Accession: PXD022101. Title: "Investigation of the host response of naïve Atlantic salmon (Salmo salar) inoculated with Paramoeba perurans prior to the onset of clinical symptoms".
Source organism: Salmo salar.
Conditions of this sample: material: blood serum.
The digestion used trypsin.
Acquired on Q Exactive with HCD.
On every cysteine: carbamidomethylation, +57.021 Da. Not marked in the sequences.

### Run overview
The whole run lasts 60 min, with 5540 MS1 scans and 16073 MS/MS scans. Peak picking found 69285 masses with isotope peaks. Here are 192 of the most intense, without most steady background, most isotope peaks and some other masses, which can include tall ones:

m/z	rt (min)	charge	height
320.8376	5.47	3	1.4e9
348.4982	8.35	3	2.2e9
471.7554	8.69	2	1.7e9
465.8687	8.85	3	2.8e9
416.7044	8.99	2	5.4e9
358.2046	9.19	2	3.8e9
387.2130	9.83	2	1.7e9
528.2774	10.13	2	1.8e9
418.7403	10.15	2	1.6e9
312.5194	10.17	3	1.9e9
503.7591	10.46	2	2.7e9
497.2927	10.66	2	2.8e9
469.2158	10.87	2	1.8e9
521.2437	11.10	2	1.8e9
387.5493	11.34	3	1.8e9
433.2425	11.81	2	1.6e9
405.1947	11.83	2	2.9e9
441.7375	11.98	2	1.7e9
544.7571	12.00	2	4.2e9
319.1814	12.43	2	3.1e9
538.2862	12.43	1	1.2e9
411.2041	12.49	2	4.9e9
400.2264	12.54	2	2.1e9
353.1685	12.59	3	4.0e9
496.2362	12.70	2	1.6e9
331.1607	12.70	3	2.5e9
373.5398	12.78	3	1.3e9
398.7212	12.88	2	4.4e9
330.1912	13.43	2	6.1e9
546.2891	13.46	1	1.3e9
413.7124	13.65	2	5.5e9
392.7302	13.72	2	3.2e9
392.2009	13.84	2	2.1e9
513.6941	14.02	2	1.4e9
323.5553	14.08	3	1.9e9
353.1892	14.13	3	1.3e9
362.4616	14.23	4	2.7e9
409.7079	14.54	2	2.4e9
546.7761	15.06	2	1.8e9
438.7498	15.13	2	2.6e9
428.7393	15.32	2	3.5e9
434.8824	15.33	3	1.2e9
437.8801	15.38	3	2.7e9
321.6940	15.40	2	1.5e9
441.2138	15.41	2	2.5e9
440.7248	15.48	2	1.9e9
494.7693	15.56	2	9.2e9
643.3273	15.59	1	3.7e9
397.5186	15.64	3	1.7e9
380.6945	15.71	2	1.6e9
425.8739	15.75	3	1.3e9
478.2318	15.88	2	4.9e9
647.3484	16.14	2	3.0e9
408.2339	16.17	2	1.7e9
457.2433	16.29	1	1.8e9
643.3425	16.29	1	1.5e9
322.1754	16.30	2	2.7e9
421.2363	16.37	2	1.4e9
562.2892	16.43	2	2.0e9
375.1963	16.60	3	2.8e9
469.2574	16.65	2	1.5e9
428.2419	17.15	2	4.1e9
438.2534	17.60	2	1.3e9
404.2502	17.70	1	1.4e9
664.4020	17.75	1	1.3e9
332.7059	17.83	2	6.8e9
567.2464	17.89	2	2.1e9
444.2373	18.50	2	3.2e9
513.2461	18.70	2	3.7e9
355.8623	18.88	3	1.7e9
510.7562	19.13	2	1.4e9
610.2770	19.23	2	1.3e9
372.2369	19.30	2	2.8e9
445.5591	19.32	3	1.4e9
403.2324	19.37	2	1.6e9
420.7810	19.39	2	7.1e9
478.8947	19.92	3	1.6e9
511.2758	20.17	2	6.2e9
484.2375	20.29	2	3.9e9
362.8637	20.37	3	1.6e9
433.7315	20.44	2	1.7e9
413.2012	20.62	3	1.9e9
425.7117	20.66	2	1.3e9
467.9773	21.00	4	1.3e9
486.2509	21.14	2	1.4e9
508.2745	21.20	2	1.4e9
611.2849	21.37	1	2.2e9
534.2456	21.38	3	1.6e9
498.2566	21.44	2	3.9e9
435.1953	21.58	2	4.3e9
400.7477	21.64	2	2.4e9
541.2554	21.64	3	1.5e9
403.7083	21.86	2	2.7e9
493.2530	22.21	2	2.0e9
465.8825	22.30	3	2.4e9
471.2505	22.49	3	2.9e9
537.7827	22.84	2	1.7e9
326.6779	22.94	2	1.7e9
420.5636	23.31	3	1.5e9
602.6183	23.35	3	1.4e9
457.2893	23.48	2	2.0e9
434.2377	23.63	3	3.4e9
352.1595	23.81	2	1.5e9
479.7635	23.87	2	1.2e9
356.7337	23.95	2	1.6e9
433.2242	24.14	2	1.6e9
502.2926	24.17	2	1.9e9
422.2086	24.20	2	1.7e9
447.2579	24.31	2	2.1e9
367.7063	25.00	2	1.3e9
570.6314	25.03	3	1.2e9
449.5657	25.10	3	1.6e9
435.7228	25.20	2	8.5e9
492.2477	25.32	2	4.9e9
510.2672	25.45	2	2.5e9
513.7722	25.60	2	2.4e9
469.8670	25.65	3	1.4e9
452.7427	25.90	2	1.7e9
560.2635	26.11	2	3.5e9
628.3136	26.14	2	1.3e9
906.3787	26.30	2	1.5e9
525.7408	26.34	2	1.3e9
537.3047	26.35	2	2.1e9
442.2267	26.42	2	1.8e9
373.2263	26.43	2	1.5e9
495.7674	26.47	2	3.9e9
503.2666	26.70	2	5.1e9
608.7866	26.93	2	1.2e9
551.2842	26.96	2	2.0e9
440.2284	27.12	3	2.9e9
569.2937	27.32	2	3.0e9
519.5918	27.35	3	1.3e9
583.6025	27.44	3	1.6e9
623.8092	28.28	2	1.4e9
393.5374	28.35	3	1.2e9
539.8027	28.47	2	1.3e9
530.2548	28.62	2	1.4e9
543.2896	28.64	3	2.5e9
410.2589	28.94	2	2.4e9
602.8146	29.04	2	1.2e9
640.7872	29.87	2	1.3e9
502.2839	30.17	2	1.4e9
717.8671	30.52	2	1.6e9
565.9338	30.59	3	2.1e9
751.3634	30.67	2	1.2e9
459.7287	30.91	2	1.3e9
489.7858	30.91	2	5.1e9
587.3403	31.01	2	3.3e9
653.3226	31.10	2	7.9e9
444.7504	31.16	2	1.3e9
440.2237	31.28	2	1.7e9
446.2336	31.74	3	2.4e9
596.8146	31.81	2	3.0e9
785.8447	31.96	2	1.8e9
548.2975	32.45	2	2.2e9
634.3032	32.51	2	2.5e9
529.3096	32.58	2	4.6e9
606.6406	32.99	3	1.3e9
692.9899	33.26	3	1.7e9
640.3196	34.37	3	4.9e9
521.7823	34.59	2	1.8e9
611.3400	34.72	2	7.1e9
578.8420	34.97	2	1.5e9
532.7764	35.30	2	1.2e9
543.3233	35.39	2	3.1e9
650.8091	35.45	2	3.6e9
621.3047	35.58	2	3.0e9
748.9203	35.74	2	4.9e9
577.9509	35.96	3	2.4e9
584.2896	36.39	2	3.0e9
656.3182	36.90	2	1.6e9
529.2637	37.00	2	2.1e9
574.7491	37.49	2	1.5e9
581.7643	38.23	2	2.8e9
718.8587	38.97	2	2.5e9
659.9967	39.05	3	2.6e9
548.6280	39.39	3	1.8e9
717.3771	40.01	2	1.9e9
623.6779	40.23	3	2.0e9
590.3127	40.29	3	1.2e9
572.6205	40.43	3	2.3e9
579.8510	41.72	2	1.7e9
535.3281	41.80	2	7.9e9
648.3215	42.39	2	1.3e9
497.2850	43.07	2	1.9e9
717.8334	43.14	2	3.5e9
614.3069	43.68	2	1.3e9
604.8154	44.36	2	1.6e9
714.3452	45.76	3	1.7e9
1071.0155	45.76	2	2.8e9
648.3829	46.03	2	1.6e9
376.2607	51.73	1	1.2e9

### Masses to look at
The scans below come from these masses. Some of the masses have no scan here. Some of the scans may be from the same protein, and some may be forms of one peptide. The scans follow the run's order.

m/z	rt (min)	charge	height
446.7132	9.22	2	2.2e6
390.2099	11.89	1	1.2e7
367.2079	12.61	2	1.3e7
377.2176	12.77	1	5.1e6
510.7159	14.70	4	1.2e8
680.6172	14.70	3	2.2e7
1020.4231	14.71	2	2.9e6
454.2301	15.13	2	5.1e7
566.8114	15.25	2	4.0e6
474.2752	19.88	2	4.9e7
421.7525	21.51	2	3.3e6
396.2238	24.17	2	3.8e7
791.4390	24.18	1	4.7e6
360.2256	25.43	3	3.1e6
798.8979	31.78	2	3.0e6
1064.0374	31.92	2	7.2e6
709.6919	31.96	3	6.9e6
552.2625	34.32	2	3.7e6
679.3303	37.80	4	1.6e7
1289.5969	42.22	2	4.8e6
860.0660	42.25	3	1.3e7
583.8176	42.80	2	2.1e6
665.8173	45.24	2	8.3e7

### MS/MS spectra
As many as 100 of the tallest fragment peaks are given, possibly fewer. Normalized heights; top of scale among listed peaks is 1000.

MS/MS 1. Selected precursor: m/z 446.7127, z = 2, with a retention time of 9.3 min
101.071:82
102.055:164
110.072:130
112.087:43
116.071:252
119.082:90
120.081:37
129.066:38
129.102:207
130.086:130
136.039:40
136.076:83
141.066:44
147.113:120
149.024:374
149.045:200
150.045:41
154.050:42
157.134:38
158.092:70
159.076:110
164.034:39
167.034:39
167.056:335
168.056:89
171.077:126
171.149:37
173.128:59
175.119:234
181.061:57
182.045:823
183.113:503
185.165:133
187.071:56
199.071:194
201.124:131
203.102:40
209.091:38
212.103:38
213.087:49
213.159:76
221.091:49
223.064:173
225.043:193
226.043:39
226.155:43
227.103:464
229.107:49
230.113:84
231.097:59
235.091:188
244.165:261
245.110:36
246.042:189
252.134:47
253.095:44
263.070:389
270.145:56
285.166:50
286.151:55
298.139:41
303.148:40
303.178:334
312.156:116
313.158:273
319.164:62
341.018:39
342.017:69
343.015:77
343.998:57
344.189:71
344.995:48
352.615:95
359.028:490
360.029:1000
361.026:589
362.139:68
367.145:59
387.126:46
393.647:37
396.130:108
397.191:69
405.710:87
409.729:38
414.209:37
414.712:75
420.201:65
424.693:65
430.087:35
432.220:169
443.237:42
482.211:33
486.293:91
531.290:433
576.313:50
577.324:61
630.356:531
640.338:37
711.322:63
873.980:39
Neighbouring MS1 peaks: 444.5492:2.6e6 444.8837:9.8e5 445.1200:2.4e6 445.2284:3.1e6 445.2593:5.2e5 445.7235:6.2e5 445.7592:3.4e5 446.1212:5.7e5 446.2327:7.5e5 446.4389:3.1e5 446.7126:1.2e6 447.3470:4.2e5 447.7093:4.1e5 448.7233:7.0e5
What it could be:
- DM(+15.99)VVEQR: 0.99
From: Scavenger receptor cysteine-rich type 1 protein M130 isoform X1 (LOC106570622, A0A1S3M5V7)
Fragment matches:
* 101.071 = imm Q
* 102.055 = imm E
* 112.087 = imm R-NH3
* 158.092 = y1-NH3
* 175.119 = y1
* 199.071 = b2-CH4SO
* 263.070 = b2
* 285.166 = y2-H2O
* 286.151 = y2-NH3
* 298.139 = b3-CH4SO
* 303.178 = y2
* 362.139 = b3
* 414.209 = y3-H2O
* 414.712 = parent-CH4SO++
* 432.220 = y3
* 531.290 = y4
* 630.356 = y5

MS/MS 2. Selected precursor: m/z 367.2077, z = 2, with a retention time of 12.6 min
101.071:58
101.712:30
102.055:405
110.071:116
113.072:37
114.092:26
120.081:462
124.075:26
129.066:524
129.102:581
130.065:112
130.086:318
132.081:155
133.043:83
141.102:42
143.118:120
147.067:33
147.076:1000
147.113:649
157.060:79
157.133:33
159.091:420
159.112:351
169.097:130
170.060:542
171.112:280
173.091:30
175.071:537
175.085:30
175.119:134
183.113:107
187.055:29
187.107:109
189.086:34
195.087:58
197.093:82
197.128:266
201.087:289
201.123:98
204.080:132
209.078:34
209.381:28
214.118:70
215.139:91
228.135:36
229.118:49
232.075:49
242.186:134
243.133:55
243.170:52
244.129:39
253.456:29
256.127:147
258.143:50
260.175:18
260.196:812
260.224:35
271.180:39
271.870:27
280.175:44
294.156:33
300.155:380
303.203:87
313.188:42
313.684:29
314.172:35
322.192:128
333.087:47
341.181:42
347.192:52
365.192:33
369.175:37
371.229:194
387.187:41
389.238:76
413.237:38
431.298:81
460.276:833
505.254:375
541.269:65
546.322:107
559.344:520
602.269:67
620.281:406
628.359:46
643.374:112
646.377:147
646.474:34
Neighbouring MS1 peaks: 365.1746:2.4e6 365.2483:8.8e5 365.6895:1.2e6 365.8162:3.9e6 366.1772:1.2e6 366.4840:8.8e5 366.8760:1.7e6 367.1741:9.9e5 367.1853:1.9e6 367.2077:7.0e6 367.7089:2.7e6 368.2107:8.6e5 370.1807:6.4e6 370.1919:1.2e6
What it could be:
- SSVAELK: 0.99
From: Apolipoprotein B-100 (LOC106571178, A0A1S3M854)
Fragment matches:
* 102.055 = imm E
* 129.102 = y1-H2O
* 130.086 = y1-NH3
* 147.076 = a2
* 147.113 = y1
* 157.060 = b2-H2O
* 175.071 = b2
* 242.186 = y2-H2O
* 243.170 = y2-NH3
* 256.127 = b3-H2O
* 258.143 = int(SVA)
* 260.196 = y2
* 280.175 = y5++
* 300.155 = int(VAE)
* 314.172 = int(AEL)
* 371.229 = y3-H2O
* 387.187 = int(SVAE)
* 389.238 = y3
* 413.237 = int(VAEL)
* 460.276 = y4
* 559.344 = y5
* 646.377 = y6

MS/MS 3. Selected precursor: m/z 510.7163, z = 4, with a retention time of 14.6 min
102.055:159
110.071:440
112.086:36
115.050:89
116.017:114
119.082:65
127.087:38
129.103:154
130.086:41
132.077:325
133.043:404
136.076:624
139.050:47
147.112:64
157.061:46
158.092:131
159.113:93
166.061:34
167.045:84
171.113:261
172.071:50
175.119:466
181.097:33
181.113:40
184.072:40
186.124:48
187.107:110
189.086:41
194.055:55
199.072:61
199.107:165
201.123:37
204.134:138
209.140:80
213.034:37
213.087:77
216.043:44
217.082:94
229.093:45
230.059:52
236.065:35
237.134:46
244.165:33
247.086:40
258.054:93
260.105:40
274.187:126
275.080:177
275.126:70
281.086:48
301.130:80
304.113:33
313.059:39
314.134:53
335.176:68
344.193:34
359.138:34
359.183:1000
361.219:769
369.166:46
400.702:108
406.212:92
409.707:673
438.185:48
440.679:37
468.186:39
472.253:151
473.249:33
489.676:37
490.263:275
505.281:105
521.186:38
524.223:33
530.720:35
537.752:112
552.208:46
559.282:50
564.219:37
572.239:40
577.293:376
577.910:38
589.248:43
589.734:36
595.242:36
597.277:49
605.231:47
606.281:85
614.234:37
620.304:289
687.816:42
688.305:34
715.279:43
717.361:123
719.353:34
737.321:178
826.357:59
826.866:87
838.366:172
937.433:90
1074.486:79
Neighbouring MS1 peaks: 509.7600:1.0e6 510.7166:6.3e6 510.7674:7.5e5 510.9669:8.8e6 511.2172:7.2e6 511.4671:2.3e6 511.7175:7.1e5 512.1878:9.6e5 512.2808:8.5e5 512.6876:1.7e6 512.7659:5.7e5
What it could be:
- NCNGGYYHHVTCSESVR: 0.99
From: Scavenger receptor cysteine-rich type 1 protein M130 isoform X1 (LOC106570622, A0A1S3M5V7)
Fragment matches:
* 102.055 = imm E
* 110.071 = imm H
* 112.086 = imm R-NH3
* 115.050 = int(GG)
* 133.043 = imm C(cam)
* 136.076 = imm Y
* 158.092 = y1-NH3
* 159.113 = int(SV-CO)
* 172.071 = int(NG)
* 175.119 = y1
* 181.113 = y3++
* 187.107 = int(SV)
* 189.086 = int(SE-CO)
* 199.072 = int(SE-H2O)
* 201.123 = int(VT)
* 209.140 = int(HV-CO)
* 217.082 = int(SE)
* 229.093 = int(NGG)
* 237.134 = int(HV)
* 247.086 = a2
* 258.054 = b2-NH3
* 274.187 = y2
* 275.080 = b2
* 275.126 = int(HH)
* 301.130 = int(YH)
* 304.113 = int(SES)
* 344.193 = y3-NH3
* 361.219 = y3
* 369.166 = y6++
* 438.185 = int(YHH)
* 472.253 = y4-H2O
* 490.263 = y4
* 537.752 = y9++
* 552.208 = b9++
* 559.282 = y5-H2O
* 577.293 = y5
* 597.277 = y10-H2O++
* 606.281 = y10++
* 687.816 = y11++
* 737.321 = y6
* 826.357 = y14++
* 826.866 = y14++ M+1
* 838.366 = y7
* 937.433 = y8
* 1074.486 = y9

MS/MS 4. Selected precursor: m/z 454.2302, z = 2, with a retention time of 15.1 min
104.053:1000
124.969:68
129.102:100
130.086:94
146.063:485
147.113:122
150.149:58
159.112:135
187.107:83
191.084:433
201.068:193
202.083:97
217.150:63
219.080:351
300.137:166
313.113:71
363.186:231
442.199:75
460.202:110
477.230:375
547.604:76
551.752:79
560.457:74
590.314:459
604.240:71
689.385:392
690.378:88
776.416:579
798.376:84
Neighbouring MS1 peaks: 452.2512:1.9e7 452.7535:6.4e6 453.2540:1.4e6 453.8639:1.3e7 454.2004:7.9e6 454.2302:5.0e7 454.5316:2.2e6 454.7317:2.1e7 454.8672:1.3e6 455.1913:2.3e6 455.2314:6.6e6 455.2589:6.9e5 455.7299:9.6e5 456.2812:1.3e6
What it could be:
- MSVINSEK: 0.99
From: Apolipoprotein B-100 (LOC106571178, A0A1S3M854)
Fragment matches:
* 104.053 = imm M
* 129.102 = y1-H2O
* 130.086 = y1-NH3
* 147.113 = y1
* 159.112 = int(SV-CO)
* 187.107 = int(SV)
* 191.084 = a2
* 201.068 = b2-H2O
* 202.083 = int(NS)
* 219.080 = b2
* 300.137 = b3-H2O
* 363.186 = y3
* 460.202 = y4-NH3
* 477.230 = y4
* 590.314 = y5
* 689.385 = y6
* 776.416 = y7

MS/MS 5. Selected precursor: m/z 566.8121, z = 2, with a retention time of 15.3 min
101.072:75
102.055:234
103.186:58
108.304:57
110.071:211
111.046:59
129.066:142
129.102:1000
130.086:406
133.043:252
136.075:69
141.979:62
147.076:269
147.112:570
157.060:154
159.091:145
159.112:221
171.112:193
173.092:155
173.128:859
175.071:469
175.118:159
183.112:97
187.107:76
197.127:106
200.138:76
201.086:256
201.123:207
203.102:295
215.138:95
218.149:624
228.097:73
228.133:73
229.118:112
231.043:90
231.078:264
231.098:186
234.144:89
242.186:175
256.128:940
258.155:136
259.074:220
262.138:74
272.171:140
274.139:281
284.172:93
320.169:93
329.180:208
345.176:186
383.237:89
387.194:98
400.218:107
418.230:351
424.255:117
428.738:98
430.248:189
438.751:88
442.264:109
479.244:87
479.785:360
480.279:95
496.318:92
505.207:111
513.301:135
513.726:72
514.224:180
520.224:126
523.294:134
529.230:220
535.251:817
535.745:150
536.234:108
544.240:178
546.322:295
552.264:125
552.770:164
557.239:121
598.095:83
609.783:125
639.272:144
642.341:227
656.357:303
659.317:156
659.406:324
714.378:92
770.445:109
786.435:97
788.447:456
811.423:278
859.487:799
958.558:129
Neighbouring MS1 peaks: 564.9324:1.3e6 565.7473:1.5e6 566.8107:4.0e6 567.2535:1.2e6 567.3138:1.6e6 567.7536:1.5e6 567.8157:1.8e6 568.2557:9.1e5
Relative to scan 2, this peptide measures about 399.21 Da heavier. The peaks in common include that scan's b2 and y1. Moved by the same mass, divided by the ion's charge: scan 2's y2 to 659.406 (y6 here), y3 to 788.447 (y7 here), y4 to 859.487 (y8 here), y5 to 958.558 (y9 here), y5++ to 479.785 (y9++ here).
What it could be:
- SSVAELKAEAK: 0.99
From: Apolipoprotein B-100 (LOC106571178, A0A1S3M854)
Fragment matches:
* 102.055 = imm E
* 129.102 = y1-H2O
* 130.086 = y1-NH3
* 147.076 = a2
* 147.112 = y1
* 157.060 = b2-H2O
* 175.071 = b2
* 200.138 = y2-H2O
* 201.123 = y2-NH3
* 218.149 = y2
* 256.128 = b3-H2O
* 274.139 = b3
* 329.180 = y3-H2O
* 345.176 = b4
* 400.218 = y4-H2O
* 418.230 = y4
* 430.248 = y8++
* 442.264 = int(AELK)
* 479.785 = y9++
* 523.294 = y10++
* 546.322 = y5
* 659.406 = y6
* 770.445 = y7-H2O
* 786.435 = b8
* 788.447 = y7
* 859.487 = y8
* 958.558 = y9

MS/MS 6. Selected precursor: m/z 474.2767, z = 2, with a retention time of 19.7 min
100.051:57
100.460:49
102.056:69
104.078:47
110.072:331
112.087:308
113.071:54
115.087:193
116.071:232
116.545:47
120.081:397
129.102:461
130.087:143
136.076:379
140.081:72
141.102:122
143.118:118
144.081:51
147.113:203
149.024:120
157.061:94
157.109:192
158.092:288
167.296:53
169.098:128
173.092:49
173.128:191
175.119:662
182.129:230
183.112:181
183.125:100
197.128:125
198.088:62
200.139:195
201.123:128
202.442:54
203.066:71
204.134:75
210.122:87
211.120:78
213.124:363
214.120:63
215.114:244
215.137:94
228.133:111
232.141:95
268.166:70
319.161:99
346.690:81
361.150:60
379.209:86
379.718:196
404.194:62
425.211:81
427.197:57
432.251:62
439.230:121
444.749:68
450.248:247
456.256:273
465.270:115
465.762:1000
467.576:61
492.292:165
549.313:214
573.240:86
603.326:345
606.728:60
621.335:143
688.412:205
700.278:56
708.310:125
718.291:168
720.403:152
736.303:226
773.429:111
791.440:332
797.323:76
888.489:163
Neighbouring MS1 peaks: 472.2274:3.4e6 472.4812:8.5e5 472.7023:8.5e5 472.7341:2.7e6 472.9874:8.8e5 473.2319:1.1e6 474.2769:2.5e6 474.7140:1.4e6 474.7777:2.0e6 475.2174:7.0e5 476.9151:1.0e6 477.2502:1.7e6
What it could be:
- RAVEFIGR: 0.99
From: Apolipoprotein B-100 (LOC106571178, A0A1S3M854)
Fragment matches:
* 102.056 = imm E
* 112.087 = imm R-NH3
* 120.081 = imm F
* 157.109 = y1-H2O
* 158.092 = y1-NH3
* 175.119 = y1
* 211.120 = b2-NH3
* 215.114 = y2-NH3
* 232.141 = y2
* 439.230 = b4-NH3
* 456.256 = b4
* 465.270 = parent-H2O++
* 465.762 = parent-NH3++
* 492.292 = y4
* 603.326 = b5
* 621.335 = y5
* 720.403 = y6
* 773.429 = b7
* 791.440 = y7

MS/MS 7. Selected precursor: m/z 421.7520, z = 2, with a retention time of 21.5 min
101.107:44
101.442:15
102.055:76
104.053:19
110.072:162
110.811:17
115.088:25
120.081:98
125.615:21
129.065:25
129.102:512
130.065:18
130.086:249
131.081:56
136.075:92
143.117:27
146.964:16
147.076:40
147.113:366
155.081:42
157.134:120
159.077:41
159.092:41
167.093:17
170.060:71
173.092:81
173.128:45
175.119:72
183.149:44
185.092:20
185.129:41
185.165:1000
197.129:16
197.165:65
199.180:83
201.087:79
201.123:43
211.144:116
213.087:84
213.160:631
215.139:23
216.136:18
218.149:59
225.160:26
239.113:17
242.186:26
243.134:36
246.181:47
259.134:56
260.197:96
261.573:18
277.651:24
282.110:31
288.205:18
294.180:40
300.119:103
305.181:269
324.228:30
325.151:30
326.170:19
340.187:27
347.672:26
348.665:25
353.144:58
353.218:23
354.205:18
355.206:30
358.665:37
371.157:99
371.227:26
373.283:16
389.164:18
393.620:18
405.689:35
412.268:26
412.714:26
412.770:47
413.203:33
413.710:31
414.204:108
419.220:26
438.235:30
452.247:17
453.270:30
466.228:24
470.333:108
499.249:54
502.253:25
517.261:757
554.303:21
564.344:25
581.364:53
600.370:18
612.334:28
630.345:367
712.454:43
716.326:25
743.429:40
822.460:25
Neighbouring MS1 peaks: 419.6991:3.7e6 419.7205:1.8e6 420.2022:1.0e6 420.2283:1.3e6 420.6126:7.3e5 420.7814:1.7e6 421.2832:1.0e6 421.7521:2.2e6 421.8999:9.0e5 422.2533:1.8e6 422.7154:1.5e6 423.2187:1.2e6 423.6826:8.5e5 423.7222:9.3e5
What it could be:
- VLIPDSAK: 0.99
From: Periostin isoform X1 (postna, A0ABM3CHZ7)
Fragment matches:
* 101.107 = imm K
* 129.102 = y1-H2O
* 130.086 = y1-NH3
* 131.081 = int(SA-CO)
* 147.113 = y1
* 159.077 = int(SA)
* 183.149 = int(IP-CO)
* 185.092 = int(PD-CO)
* 185.165 = a2
* 201.123 = y2-NH3
* 211.144 = int(IP)
* 213.087 = int(PD)
* 213.160 = b2
* 218.149 = y2
* 259.134 = y5++
* 282.110 = int(PDS-H2O)
* 300.119 = int(PDS)
* 305.181 = y3
* 324.228 = int(LIP)
* 326.170 = int(IPD)
* 371.157 = int(PDSA)
* 413.203 = int(IPDS)
* 499.249 = y5-H2O
* 517.261 = y5
* 612.334 = y6-H2O
* 630.345 = y6
* 743.429 = y7
Likely co-fragmented peptide: KLEPLIK, 2+, precursor 420.78. Ions: b2 242.186, y2 260.197, b3 371.227, y3 373.283, y4 470.333, b5 581.364

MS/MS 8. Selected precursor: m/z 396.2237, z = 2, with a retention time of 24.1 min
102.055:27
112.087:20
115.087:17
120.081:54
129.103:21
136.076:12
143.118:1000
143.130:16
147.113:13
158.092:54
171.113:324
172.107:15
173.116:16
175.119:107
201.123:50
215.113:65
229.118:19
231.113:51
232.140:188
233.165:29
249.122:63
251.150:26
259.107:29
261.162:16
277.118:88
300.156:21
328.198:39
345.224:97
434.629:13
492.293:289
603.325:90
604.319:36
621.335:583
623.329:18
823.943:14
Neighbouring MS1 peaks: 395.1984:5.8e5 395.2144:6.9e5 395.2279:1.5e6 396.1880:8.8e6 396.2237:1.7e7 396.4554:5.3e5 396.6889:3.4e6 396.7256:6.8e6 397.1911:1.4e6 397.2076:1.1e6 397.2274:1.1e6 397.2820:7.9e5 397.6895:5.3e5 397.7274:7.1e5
Relative to scan 6, the neutral mass is about 156.11 Da lighter. The peaks in common include that scan's y1, y2, y4 and y5. Moved by the same mass: scan 6's b4 to 300.156 (b3 here).
What it could be:
- AVEFIGR: 0.99
From: Apolipoprotein B-100 (LOC106571178, A0A1S3M854)
Fragment matches:
* 102.055 = imm E
* 112.087 = imm R-NH3
* 120.081 = imm F
* 143.118 = a2
* 158.092 = y1-NH3
* 171.113 = b2
* 175.119 = y1
* 201.123 = int(VE-CO)
* 215.113 = y2-NH3
* 229.118 = int(VE)
* 232.140 = y2
* 233.165 = int(FI-CO)
* 249.122 = int(EF-CO)
* 259.107 = int(EF-H2O)
* 261.162 = int(FI)
* 277.118 = int(EF)
* 300.156 = b3
* 328.198 = y3-NH3
* 345.224 = y3
* 492.293 = y4
* 603.325 = y5-H2O
* 621.335 = y5

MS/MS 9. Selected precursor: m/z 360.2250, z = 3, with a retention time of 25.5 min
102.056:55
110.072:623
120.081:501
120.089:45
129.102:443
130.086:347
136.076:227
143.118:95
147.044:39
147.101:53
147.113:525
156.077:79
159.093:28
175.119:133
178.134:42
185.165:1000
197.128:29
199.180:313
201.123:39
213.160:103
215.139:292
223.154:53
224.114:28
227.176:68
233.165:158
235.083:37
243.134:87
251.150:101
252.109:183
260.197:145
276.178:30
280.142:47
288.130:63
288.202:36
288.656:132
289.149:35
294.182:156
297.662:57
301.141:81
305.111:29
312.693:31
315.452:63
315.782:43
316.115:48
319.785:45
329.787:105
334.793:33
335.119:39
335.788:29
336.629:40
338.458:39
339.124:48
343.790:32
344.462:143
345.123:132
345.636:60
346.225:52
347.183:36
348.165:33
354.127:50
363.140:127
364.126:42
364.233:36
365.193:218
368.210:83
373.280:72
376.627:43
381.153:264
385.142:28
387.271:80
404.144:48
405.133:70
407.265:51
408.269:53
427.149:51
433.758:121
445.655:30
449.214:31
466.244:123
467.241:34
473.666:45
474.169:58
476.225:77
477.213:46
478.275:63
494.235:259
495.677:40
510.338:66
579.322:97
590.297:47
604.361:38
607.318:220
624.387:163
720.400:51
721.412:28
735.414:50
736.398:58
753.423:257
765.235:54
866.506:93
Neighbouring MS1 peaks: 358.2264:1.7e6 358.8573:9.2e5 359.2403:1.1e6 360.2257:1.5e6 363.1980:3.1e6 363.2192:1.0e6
What it could be:
- VILENHILK: 0.99
From: Periostin isoform X1 (postna, A0ABM3CHZ7)
Fragment matches:
* 102.056 = imm E
* 110.072 = imm H
* 129.102 = y1-H2O
* 130.086 = y1-NH3
* 147.113 = y1
* 185.165 = a2
* 213.160 = b2
* 260.197 = y2
* 312.693 = y5++
* 363.140 = int(ENH-H2O)
* 364.233 = int(HIL)
* 365.193 = int(NHI)
* 368.210 = y6-H2O++
* 373.280 = y3
* 381.153 = int(ENH)
* 433.758 = y7++
* 478.275 = int(NHIL)
* 494.235 = int(LENH)
* 510.338 = y4
* 624.387 = y5
* 735.414 = y6-H2O
* 736.398 = y6-NH3
* 753.423 = y6
* 866.506 = y7

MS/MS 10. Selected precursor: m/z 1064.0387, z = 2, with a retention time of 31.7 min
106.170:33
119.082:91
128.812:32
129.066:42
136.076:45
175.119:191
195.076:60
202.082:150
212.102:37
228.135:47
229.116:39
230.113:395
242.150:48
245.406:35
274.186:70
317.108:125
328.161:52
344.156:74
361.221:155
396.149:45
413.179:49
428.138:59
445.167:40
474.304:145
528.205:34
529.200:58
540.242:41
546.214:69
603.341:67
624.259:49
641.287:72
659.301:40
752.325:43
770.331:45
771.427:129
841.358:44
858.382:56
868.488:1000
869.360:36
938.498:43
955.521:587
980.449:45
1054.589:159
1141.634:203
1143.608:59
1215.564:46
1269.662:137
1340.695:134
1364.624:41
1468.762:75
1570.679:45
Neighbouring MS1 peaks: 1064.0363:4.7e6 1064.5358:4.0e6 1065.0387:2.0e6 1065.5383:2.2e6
What it could be:
- TQNSDLQAQSVSPPAELSVR: 0.99
From: Scavenger receptor cysteine-rich type 1 protein M130 isoform X1 (LOC106570622, A0A1S3M5V7)
Fragment matches:
* 175.119 = y1
* 202.082 = int(NS)
* 212.102 = b2-H2O
* 229.116 = int(DL)
* 230.113 = b2
* 242.150 = int(LQ)
* 274.186 = y2
* 317.108 = int(NSD)
* 328.161 = int(QAQ)
* 344.156 = b3
* 361.221 = y3
* 413.179 = b4-H2O
* 445.167 = int(QNSD)
* 474.304 = y4
* 528.205 = b5-H2O
* 546.214 = b5
* 603.341 = y5
* 641.287 = b6-H2O
* 659.301 = b6
* 770.331 = b7-NH3
* 771.427 = y7
* 841.358 = b8-NH3
* 858.382 = b8
* 868.488 = y8
* 938.498 = y9-NH3
* 955.521 = y9
* 1054.589 = y10
* 1141.634 = y11
* 1269.662 = y12
* 1340.695 = y13
* 1468.762 = y14

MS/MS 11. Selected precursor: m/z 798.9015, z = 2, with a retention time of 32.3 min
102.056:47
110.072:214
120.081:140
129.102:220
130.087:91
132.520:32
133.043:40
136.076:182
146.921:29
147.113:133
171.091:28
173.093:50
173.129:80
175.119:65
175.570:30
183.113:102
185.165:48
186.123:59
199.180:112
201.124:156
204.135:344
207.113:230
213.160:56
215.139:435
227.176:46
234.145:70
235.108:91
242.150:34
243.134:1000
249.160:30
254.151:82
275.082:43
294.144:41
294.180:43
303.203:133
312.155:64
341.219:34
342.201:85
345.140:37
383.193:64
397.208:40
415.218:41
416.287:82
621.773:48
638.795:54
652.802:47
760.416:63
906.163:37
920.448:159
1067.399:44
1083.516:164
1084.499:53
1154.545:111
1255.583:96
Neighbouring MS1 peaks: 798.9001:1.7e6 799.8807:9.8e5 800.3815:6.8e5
What it could be:
- IEVTAYCNTELVGK: 0.99
From: Apolipoprotein B-100 (LOC106571178, A0A1S3M854)
Fragment matches:
* 102.056 = imm E
* 129.102 = y1-H2O
* 130.087 = y1-NH3
* 133.043 = imm C(cam)
* 136.076 = imm Y
* 147.113 = y1
* 173.093 = int(TA)
* 173.129 = int(VT-CO)
* 183.113 = int(VT-H2O)
* 185.165 = int(LV-CO)
* 186.123 = y2-H2O
* 201.124 = int(VT)
* 204.135 = y2
* 207.113 = int(AY-CO)
* 213.160 = int(LV)
* 215.139 = a2
* 235.108 = int(AY)
* 243.134 = b2
* 275.082 = int(CN)
* 303.203 = y3
* 342.201 = b3
* 345.140 = int(NTE)
* 416.287 = y4
* 760.416 = y7
* 920.448 = y8
* 1083.516 = y9
* 1154.545 = y10
* 1255.583 = y11

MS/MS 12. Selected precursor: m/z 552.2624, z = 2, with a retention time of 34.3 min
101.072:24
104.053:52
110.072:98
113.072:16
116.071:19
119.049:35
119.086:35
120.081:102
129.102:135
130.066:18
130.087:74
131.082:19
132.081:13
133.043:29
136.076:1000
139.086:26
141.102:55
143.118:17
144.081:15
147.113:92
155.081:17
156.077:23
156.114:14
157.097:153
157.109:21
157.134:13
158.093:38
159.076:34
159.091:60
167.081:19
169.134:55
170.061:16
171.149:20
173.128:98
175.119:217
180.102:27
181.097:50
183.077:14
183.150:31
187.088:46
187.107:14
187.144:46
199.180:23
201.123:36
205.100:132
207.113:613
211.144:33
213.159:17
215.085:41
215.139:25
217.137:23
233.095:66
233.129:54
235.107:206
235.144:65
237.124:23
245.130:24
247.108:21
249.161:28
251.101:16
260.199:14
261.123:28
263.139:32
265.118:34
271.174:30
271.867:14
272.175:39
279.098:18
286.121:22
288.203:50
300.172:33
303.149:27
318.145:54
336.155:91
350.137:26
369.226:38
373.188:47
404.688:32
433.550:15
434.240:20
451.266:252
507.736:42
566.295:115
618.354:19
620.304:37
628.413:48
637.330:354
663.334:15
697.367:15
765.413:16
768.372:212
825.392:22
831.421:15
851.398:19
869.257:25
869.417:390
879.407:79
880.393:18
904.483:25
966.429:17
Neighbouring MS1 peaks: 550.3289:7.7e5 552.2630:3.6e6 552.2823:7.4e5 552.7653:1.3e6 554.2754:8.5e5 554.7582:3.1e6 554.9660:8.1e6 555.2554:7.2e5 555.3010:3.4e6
What it could be:
- AYTMADYLR: 0.99
From: Profilin (PROF2, B5X4T2)
Fragment matches:
* 104.053 = imm M
* 136.076 = imm Y
* 157.109 = y1-H2O
* 158.093 = y1-NH3
* 175.119 = y1
* 205.100 = int(TM-CO)
* 207.113 = a2
* 215.085 = int(TM-H2O)
* 233.095 = int(TM)
* 235.107 = b2
* 237.124 = int(YT-CO)
* 247.108 = int(YT-H2O)
* 251.101 = int(DY-CO)
* 265.118 = int(YT)
* 271.174 = y2-NH3
* 279.098 = int(DY)
* 288.203 = y2
* 318.145 = b3-H2O
* 336.155 = b3
* 350.137 = int(ADY)
* 434.240 = y3-NH3
* 451.266 = y3
* 507.736 = y8-H2O++
* 566.295 = y4
* 620.304 = y5-NH3
* 637.330 = y5
* 768.372 = y6
* 869.417 = y7

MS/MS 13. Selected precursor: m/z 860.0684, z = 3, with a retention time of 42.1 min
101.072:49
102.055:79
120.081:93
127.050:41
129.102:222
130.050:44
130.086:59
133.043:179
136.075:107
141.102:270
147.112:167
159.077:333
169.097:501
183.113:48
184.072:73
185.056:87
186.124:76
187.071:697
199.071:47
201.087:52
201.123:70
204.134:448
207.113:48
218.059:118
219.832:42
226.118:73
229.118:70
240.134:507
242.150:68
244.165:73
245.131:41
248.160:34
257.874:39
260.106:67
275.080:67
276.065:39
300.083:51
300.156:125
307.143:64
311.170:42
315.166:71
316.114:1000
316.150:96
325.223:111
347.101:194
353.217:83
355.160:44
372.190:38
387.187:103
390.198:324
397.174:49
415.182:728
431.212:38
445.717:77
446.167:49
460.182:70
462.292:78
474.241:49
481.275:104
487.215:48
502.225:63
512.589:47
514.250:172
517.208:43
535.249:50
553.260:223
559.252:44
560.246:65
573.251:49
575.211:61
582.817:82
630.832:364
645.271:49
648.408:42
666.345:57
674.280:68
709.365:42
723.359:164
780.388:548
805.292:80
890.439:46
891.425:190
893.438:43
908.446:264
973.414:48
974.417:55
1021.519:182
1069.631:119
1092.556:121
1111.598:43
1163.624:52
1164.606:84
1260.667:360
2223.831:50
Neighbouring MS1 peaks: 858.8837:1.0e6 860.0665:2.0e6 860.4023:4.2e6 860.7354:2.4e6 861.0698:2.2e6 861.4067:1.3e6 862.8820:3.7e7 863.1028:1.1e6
What it could be:
- DAEVVCGELGCGAPAALQGGLYGEGK: 0.99
From: Scavenger receptor cysteine-rich type 1 protein M130 isoform X1 (LOC106570622, A0A1S3M5V7)
Fragment matches:
* 101.072 = imm Q
* 102.055 = imm E
* 129.102 = y1-H2O
* 130.086 = y1-NH3
* 133.043 = imm C(cam)
* 136.075 = imm Y
* 141.102 = int(AP-CO)
* 147.112 = y1
* 159.077 = a2
* 169.097 = int(AP)
* 186.124 = y2-H2O
* 187.071 = b2
* 201.087 = int(AE)
* 201.123 = int(EV-CO)
* 204.134 = y2
* 218.059 = int(CG)
* 226.118 = int(GAP)
* 229.118 = int(EV)
* 240.134 = int(APA)
* 242.150 = int(LQ)
* 260.106 = int(VC)
* 275.080 = int(GCG)
* 300.156 = int(AEV)
* 311.170 = int(APAA)
* 315.166 = y3-H2O
* 316.114 = b3
* 316.150 = y3-NH3
* 347.101 = int(CGE)
* 353.217 = int(PAAL)
* 372.190 = y4-H2O
* 387.187 = a4
* 390.198 = y4
* 397.174 = b4-H2O
* 415.182 = b4
* 445.717 = y9-H2O++
* 446.167 = int(VCGE)
* 460.182 = int(CGEL)
* 481.275 = int(PAALQ)
* 514.250 = b5
* 535.249 = y5-H2O
* 553.260 = y5
* 630.832 = y13++
* 666.345 = y6
* 674.280 = b6
* 723.359 = y7
* 780.388 = y8
* 890.439 = y9-H2O
* 891.425 = y9-NH3
* 908.446 = y9
* 1260.667 = y13

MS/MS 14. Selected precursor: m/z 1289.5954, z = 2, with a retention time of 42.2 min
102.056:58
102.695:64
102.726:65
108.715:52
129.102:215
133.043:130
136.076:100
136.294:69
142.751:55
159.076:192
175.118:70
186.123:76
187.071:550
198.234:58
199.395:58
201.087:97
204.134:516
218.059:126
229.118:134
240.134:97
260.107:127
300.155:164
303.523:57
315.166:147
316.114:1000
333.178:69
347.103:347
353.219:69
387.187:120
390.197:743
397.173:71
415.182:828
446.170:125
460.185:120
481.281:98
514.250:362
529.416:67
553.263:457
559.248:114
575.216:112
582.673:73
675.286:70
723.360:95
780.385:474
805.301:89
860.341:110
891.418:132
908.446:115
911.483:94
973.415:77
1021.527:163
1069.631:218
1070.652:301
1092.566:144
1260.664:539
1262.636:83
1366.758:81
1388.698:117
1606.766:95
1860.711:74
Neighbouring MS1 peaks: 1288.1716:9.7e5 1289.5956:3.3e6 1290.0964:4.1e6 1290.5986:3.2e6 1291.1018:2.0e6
Same neutral mass as scan 13, at another charge and at about the same time. The peaks in common include scan 13's b5, y2, y4, y5, y7, y8, y9 and y13.
What it could be:
- DAEVVCGELGCGAPAALQGGLYGEGK: 0.99
From: Scavenger receptor cysteine-rich type 1 protein M130 isoform X1 (LOC106570622, A0A1S3M5V7)
Fragment matches:
* 102.056 = imm E
* 129.102 = y1-H2O
* 133.043 = imm C(cam)
* 136.076 = imm Y
* 159.076 = a2
* 186.123 = y2-H2O
* 187.071 = b2
* 201.087 = int(AE)
* 204.134 = y2
* 218.059 = int(CG)
* 229.118 = int(EV)
* 240.134 = int(APA)
* 260.107 = int(VC)
* 300.155 = int(AEV)
* 315.166 = y3-H2O
* 316.114 = b3
* 333.178 = y3
* 347.103 = int(CGE)
* 353.219 = int(PAAL)
* 387.187 = a4
* 390.197 = y4
* 397.173 = b4-H2O
* 415.182 = b4
* 446.170 = int(VCGE)
* 460.185 = int(CGEL)
* 514.250 = b5
* 553.263 = y5
* 723.360 = y7
* 780.385 = y8
* 860.341 = b8
* 891.418 = y9-NH3
* 908.446 = y9
* 973.415 = b9
* 1021.527 = y10
* 1092.566 = y11
* 1260.664 = y13
* 1388.698 = y15

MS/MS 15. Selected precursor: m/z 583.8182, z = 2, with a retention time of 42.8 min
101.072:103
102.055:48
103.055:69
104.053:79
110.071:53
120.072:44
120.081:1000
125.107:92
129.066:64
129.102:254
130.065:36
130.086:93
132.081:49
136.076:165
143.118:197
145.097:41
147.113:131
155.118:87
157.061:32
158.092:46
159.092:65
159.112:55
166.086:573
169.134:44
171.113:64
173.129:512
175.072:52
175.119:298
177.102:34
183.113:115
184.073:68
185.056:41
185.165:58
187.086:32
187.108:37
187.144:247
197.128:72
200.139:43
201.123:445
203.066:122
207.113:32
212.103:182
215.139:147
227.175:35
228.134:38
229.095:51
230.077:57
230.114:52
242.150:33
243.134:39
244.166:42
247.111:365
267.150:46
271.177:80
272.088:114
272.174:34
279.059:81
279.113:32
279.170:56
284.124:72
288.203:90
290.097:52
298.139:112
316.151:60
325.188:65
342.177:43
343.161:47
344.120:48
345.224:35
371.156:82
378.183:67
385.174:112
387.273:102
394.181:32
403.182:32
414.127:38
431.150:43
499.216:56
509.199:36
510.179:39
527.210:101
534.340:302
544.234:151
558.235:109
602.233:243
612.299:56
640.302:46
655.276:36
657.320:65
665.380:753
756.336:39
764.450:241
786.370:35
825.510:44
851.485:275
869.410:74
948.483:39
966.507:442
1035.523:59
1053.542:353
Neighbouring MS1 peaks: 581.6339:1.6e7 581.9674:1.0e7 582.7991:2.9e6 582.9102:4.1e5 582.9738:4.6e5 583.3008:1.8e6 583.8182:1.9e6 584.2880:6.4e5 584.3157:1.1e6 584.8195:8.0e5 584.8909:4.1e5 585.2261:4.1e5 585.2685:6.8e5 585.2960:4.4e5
What it could be:
- LSDSVMFVLR: 0.99
From: Apolipoprotein B-100 (LOC106571178, A0A1S3M854)
Fragment matches:
* 104.053 = imm M
* 120.081 = imm F
* 158.092 = y1-NH3
* 159.112 = int(SV-CO)
* 173.129 = a2
* 175.072 = int(SD-CO)
* 175.119 = y1
* 183.113 = b2-H2O
* 185.056 = int(SD-H2O)
* 187.108 = int(SV)
* 201.123 = b2
* 203.066 = int(SD)
* 271.177 = y2-NH3
* 272.088 = int(SDS-H2O)
* 288.203 = y2
* 290.097 = int(SDS)
* 298.139 = b3-H2O
* 316.151 = b3
* 378.183 = int(VMF)
* 385.174 = b4-H2O
* 387.273 = y3
* 403.182 = b4
* 534.340 = y4
* 665.380 = y5
* 764.450 = y6
* 851.485 = y7
* 966.507 = y8
* 1035.523 = y9-H2O
* 1053.542 = y9

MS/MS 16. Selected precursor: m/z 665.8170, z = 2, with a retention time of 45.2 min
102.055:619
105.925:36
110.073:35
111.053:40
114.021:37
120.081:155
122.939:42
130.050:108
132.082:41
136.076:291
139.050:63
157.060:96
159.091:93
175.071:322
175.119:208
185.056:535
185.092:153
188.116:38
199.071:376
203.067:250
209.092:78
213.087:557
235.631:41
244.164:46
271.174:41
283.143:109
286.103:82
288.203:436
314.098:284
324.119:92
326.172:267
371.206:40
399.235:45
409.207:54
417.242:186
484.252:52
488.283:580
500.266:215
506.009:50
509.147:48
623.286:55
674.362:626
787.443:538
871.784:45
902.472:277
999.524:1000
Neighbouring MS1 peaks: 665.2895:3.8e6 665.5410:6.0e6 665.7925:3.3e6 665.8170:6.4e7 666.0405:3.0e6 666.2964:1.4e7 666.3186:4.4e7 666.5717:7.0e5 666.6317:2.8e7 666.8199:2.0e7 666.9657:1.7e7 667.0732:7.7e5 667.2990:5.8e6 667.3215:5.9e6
What it could be:
- DSEPDLWAELR: 0.99
From: Scavenger receptor cysteine-rich type 1 protein M130 isoform X1 (LOC106570622, A0A1S3M5V7)
Fragment matches:
* 102.055 = imm E
* 159.091 = imm W
* 175.071 = a2
* 175.119 = y1
* 185.056 = b2-H2O
* 185.092 = int(PD-CO)
* 203.067 = b2
* 213.087 = int(PD)
* 271.174 = y2-NH3
* 288.203 = y2
* 314.098 = b3-H2O
* 326.172 = int(PDL)
* 371.206 = int(LWA)
* 399.235 = y3-H2O
* 417.242 = y3
* 488.283 = y4
* 500.266 = y8++
* 674.362 = y5
* 787.443 = y6
* 902.472 = y7
* 999.524 = y8

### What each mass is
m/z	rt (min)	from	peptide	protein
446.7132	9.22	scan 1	DM(+15.99)VVEQR	Scavenger receptor cysteine-rich type 1 protein M130 isoform X1 (A0A1S3M5V7)
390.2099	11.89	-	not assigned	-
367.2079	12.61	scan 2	SSVAELK	Apolipoprotein B-100 (A0A1S3M854)
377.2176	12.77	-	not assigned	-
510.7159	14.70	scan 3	NCNGGYYHHVTCSESVR	Scavenger receptor cysteine-rich type 1 protein M130 isoform X1 (A0A1S3M5V7)
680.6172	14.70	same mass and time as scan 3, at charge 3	NCNGGYYHHVTCSESVR	Scavenger receptor cysteine-rich type 1 protein M130 isoform X1 (A0A1S3M5V7)
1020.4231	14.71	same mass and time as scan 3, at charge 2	NCNGGYYHHVTCSESVR	Scavenger receptor cysteine-rich type 1 protein M130 isoform X1 (A0A1S3M5V7)
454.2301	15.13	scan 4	MSVINSEK	Apolipoprotein B-100 (A0A1S3M854)
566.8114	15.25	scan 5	SSVAELKAEAK	Apolipoprotein B-100 (A0A1S3M854)
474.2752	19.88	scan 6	RAVEFIGR	Apolipoprotein B-100 (A0A1S3M854)
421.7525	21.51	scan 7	VLIPDSAK	postna
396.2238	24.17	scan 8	AVEFIGR	Apolipoprotein B-100 (A0A1S3M854)
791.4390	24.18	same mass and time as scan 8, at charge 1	AVEFIGR	Apolipoprotein B-100 (A0A1S3M854)
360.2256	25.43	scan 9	VILENHILK	postna
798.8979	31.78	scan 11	IEVTAYCNTELVGK	Apolipoprotein B-100 (A0A1S3M854)
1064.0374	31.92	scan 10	TQNSDLQAQSVSPPAELSVR	Scavenger receptor cysteine-rich type 1 protein M130 isoform X1 (A0A1S3M5V7)
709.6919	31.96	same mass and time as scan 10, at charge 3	TQNSDLQAQSVSPPAELSVR	Scavenger receptor cysteine-rich type 1 protein M130 isoform X1 (A0A1S3M5V7)
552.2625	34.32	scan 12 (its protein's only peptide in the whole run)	AYTMADYLR	PROF2 (rests on one peptide)
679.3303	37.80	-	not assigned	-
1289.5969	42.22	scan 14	DAEVVCGELGCGAPAALQGGLYGEGK	Scavenger receptor cysteine-rich type 1 protein M130 isoform X1 (A0A1S3M5V7)
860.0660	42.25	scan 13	DAEVVCGELGCGAPAALQGGLYGEGK	Scavenger receptor cysteine-rich type 1 protein M130 isoform X1 (A0A1S3M5V7)
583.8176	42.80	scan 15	LSDSVMFVLR	Apolipoprotein B-100 (A0A1S3M854)
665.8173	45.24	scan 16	DSEPDLWAELR	Scavenger receptor cysteine-rich type 1 protein M130 isoform X1 (A0A1S3M5V7)

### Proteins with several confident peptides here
- Scans 1, 3, 10, 13, 14 and 16: 5 peptides of Scavenger receptor cysteine-rich type 1 protein M130 isoform X1 (LOC106570622, A0A1S3M5V7). These scans cover residues 58-68, 72-78, 99-118, 314-330 and 362-387 of its 527 residues.
- Scans 2, 4, 5, 6, 8, 11 and 15: 7 peptides of Apolipoprotein B-100 (LOC106571178, A0A1S3M854). These scans cover residues 2501-2511, 2517-2530, 2637-2644, 2964-2971 and 3051-3060 of its 3313 residues.
- Scans 7 and 9: 2 peptides of Periostin isoform X1 (postna, A0ABM3CHZ7). These scans cover residues 364-371 and 427-435 of its 945 residues.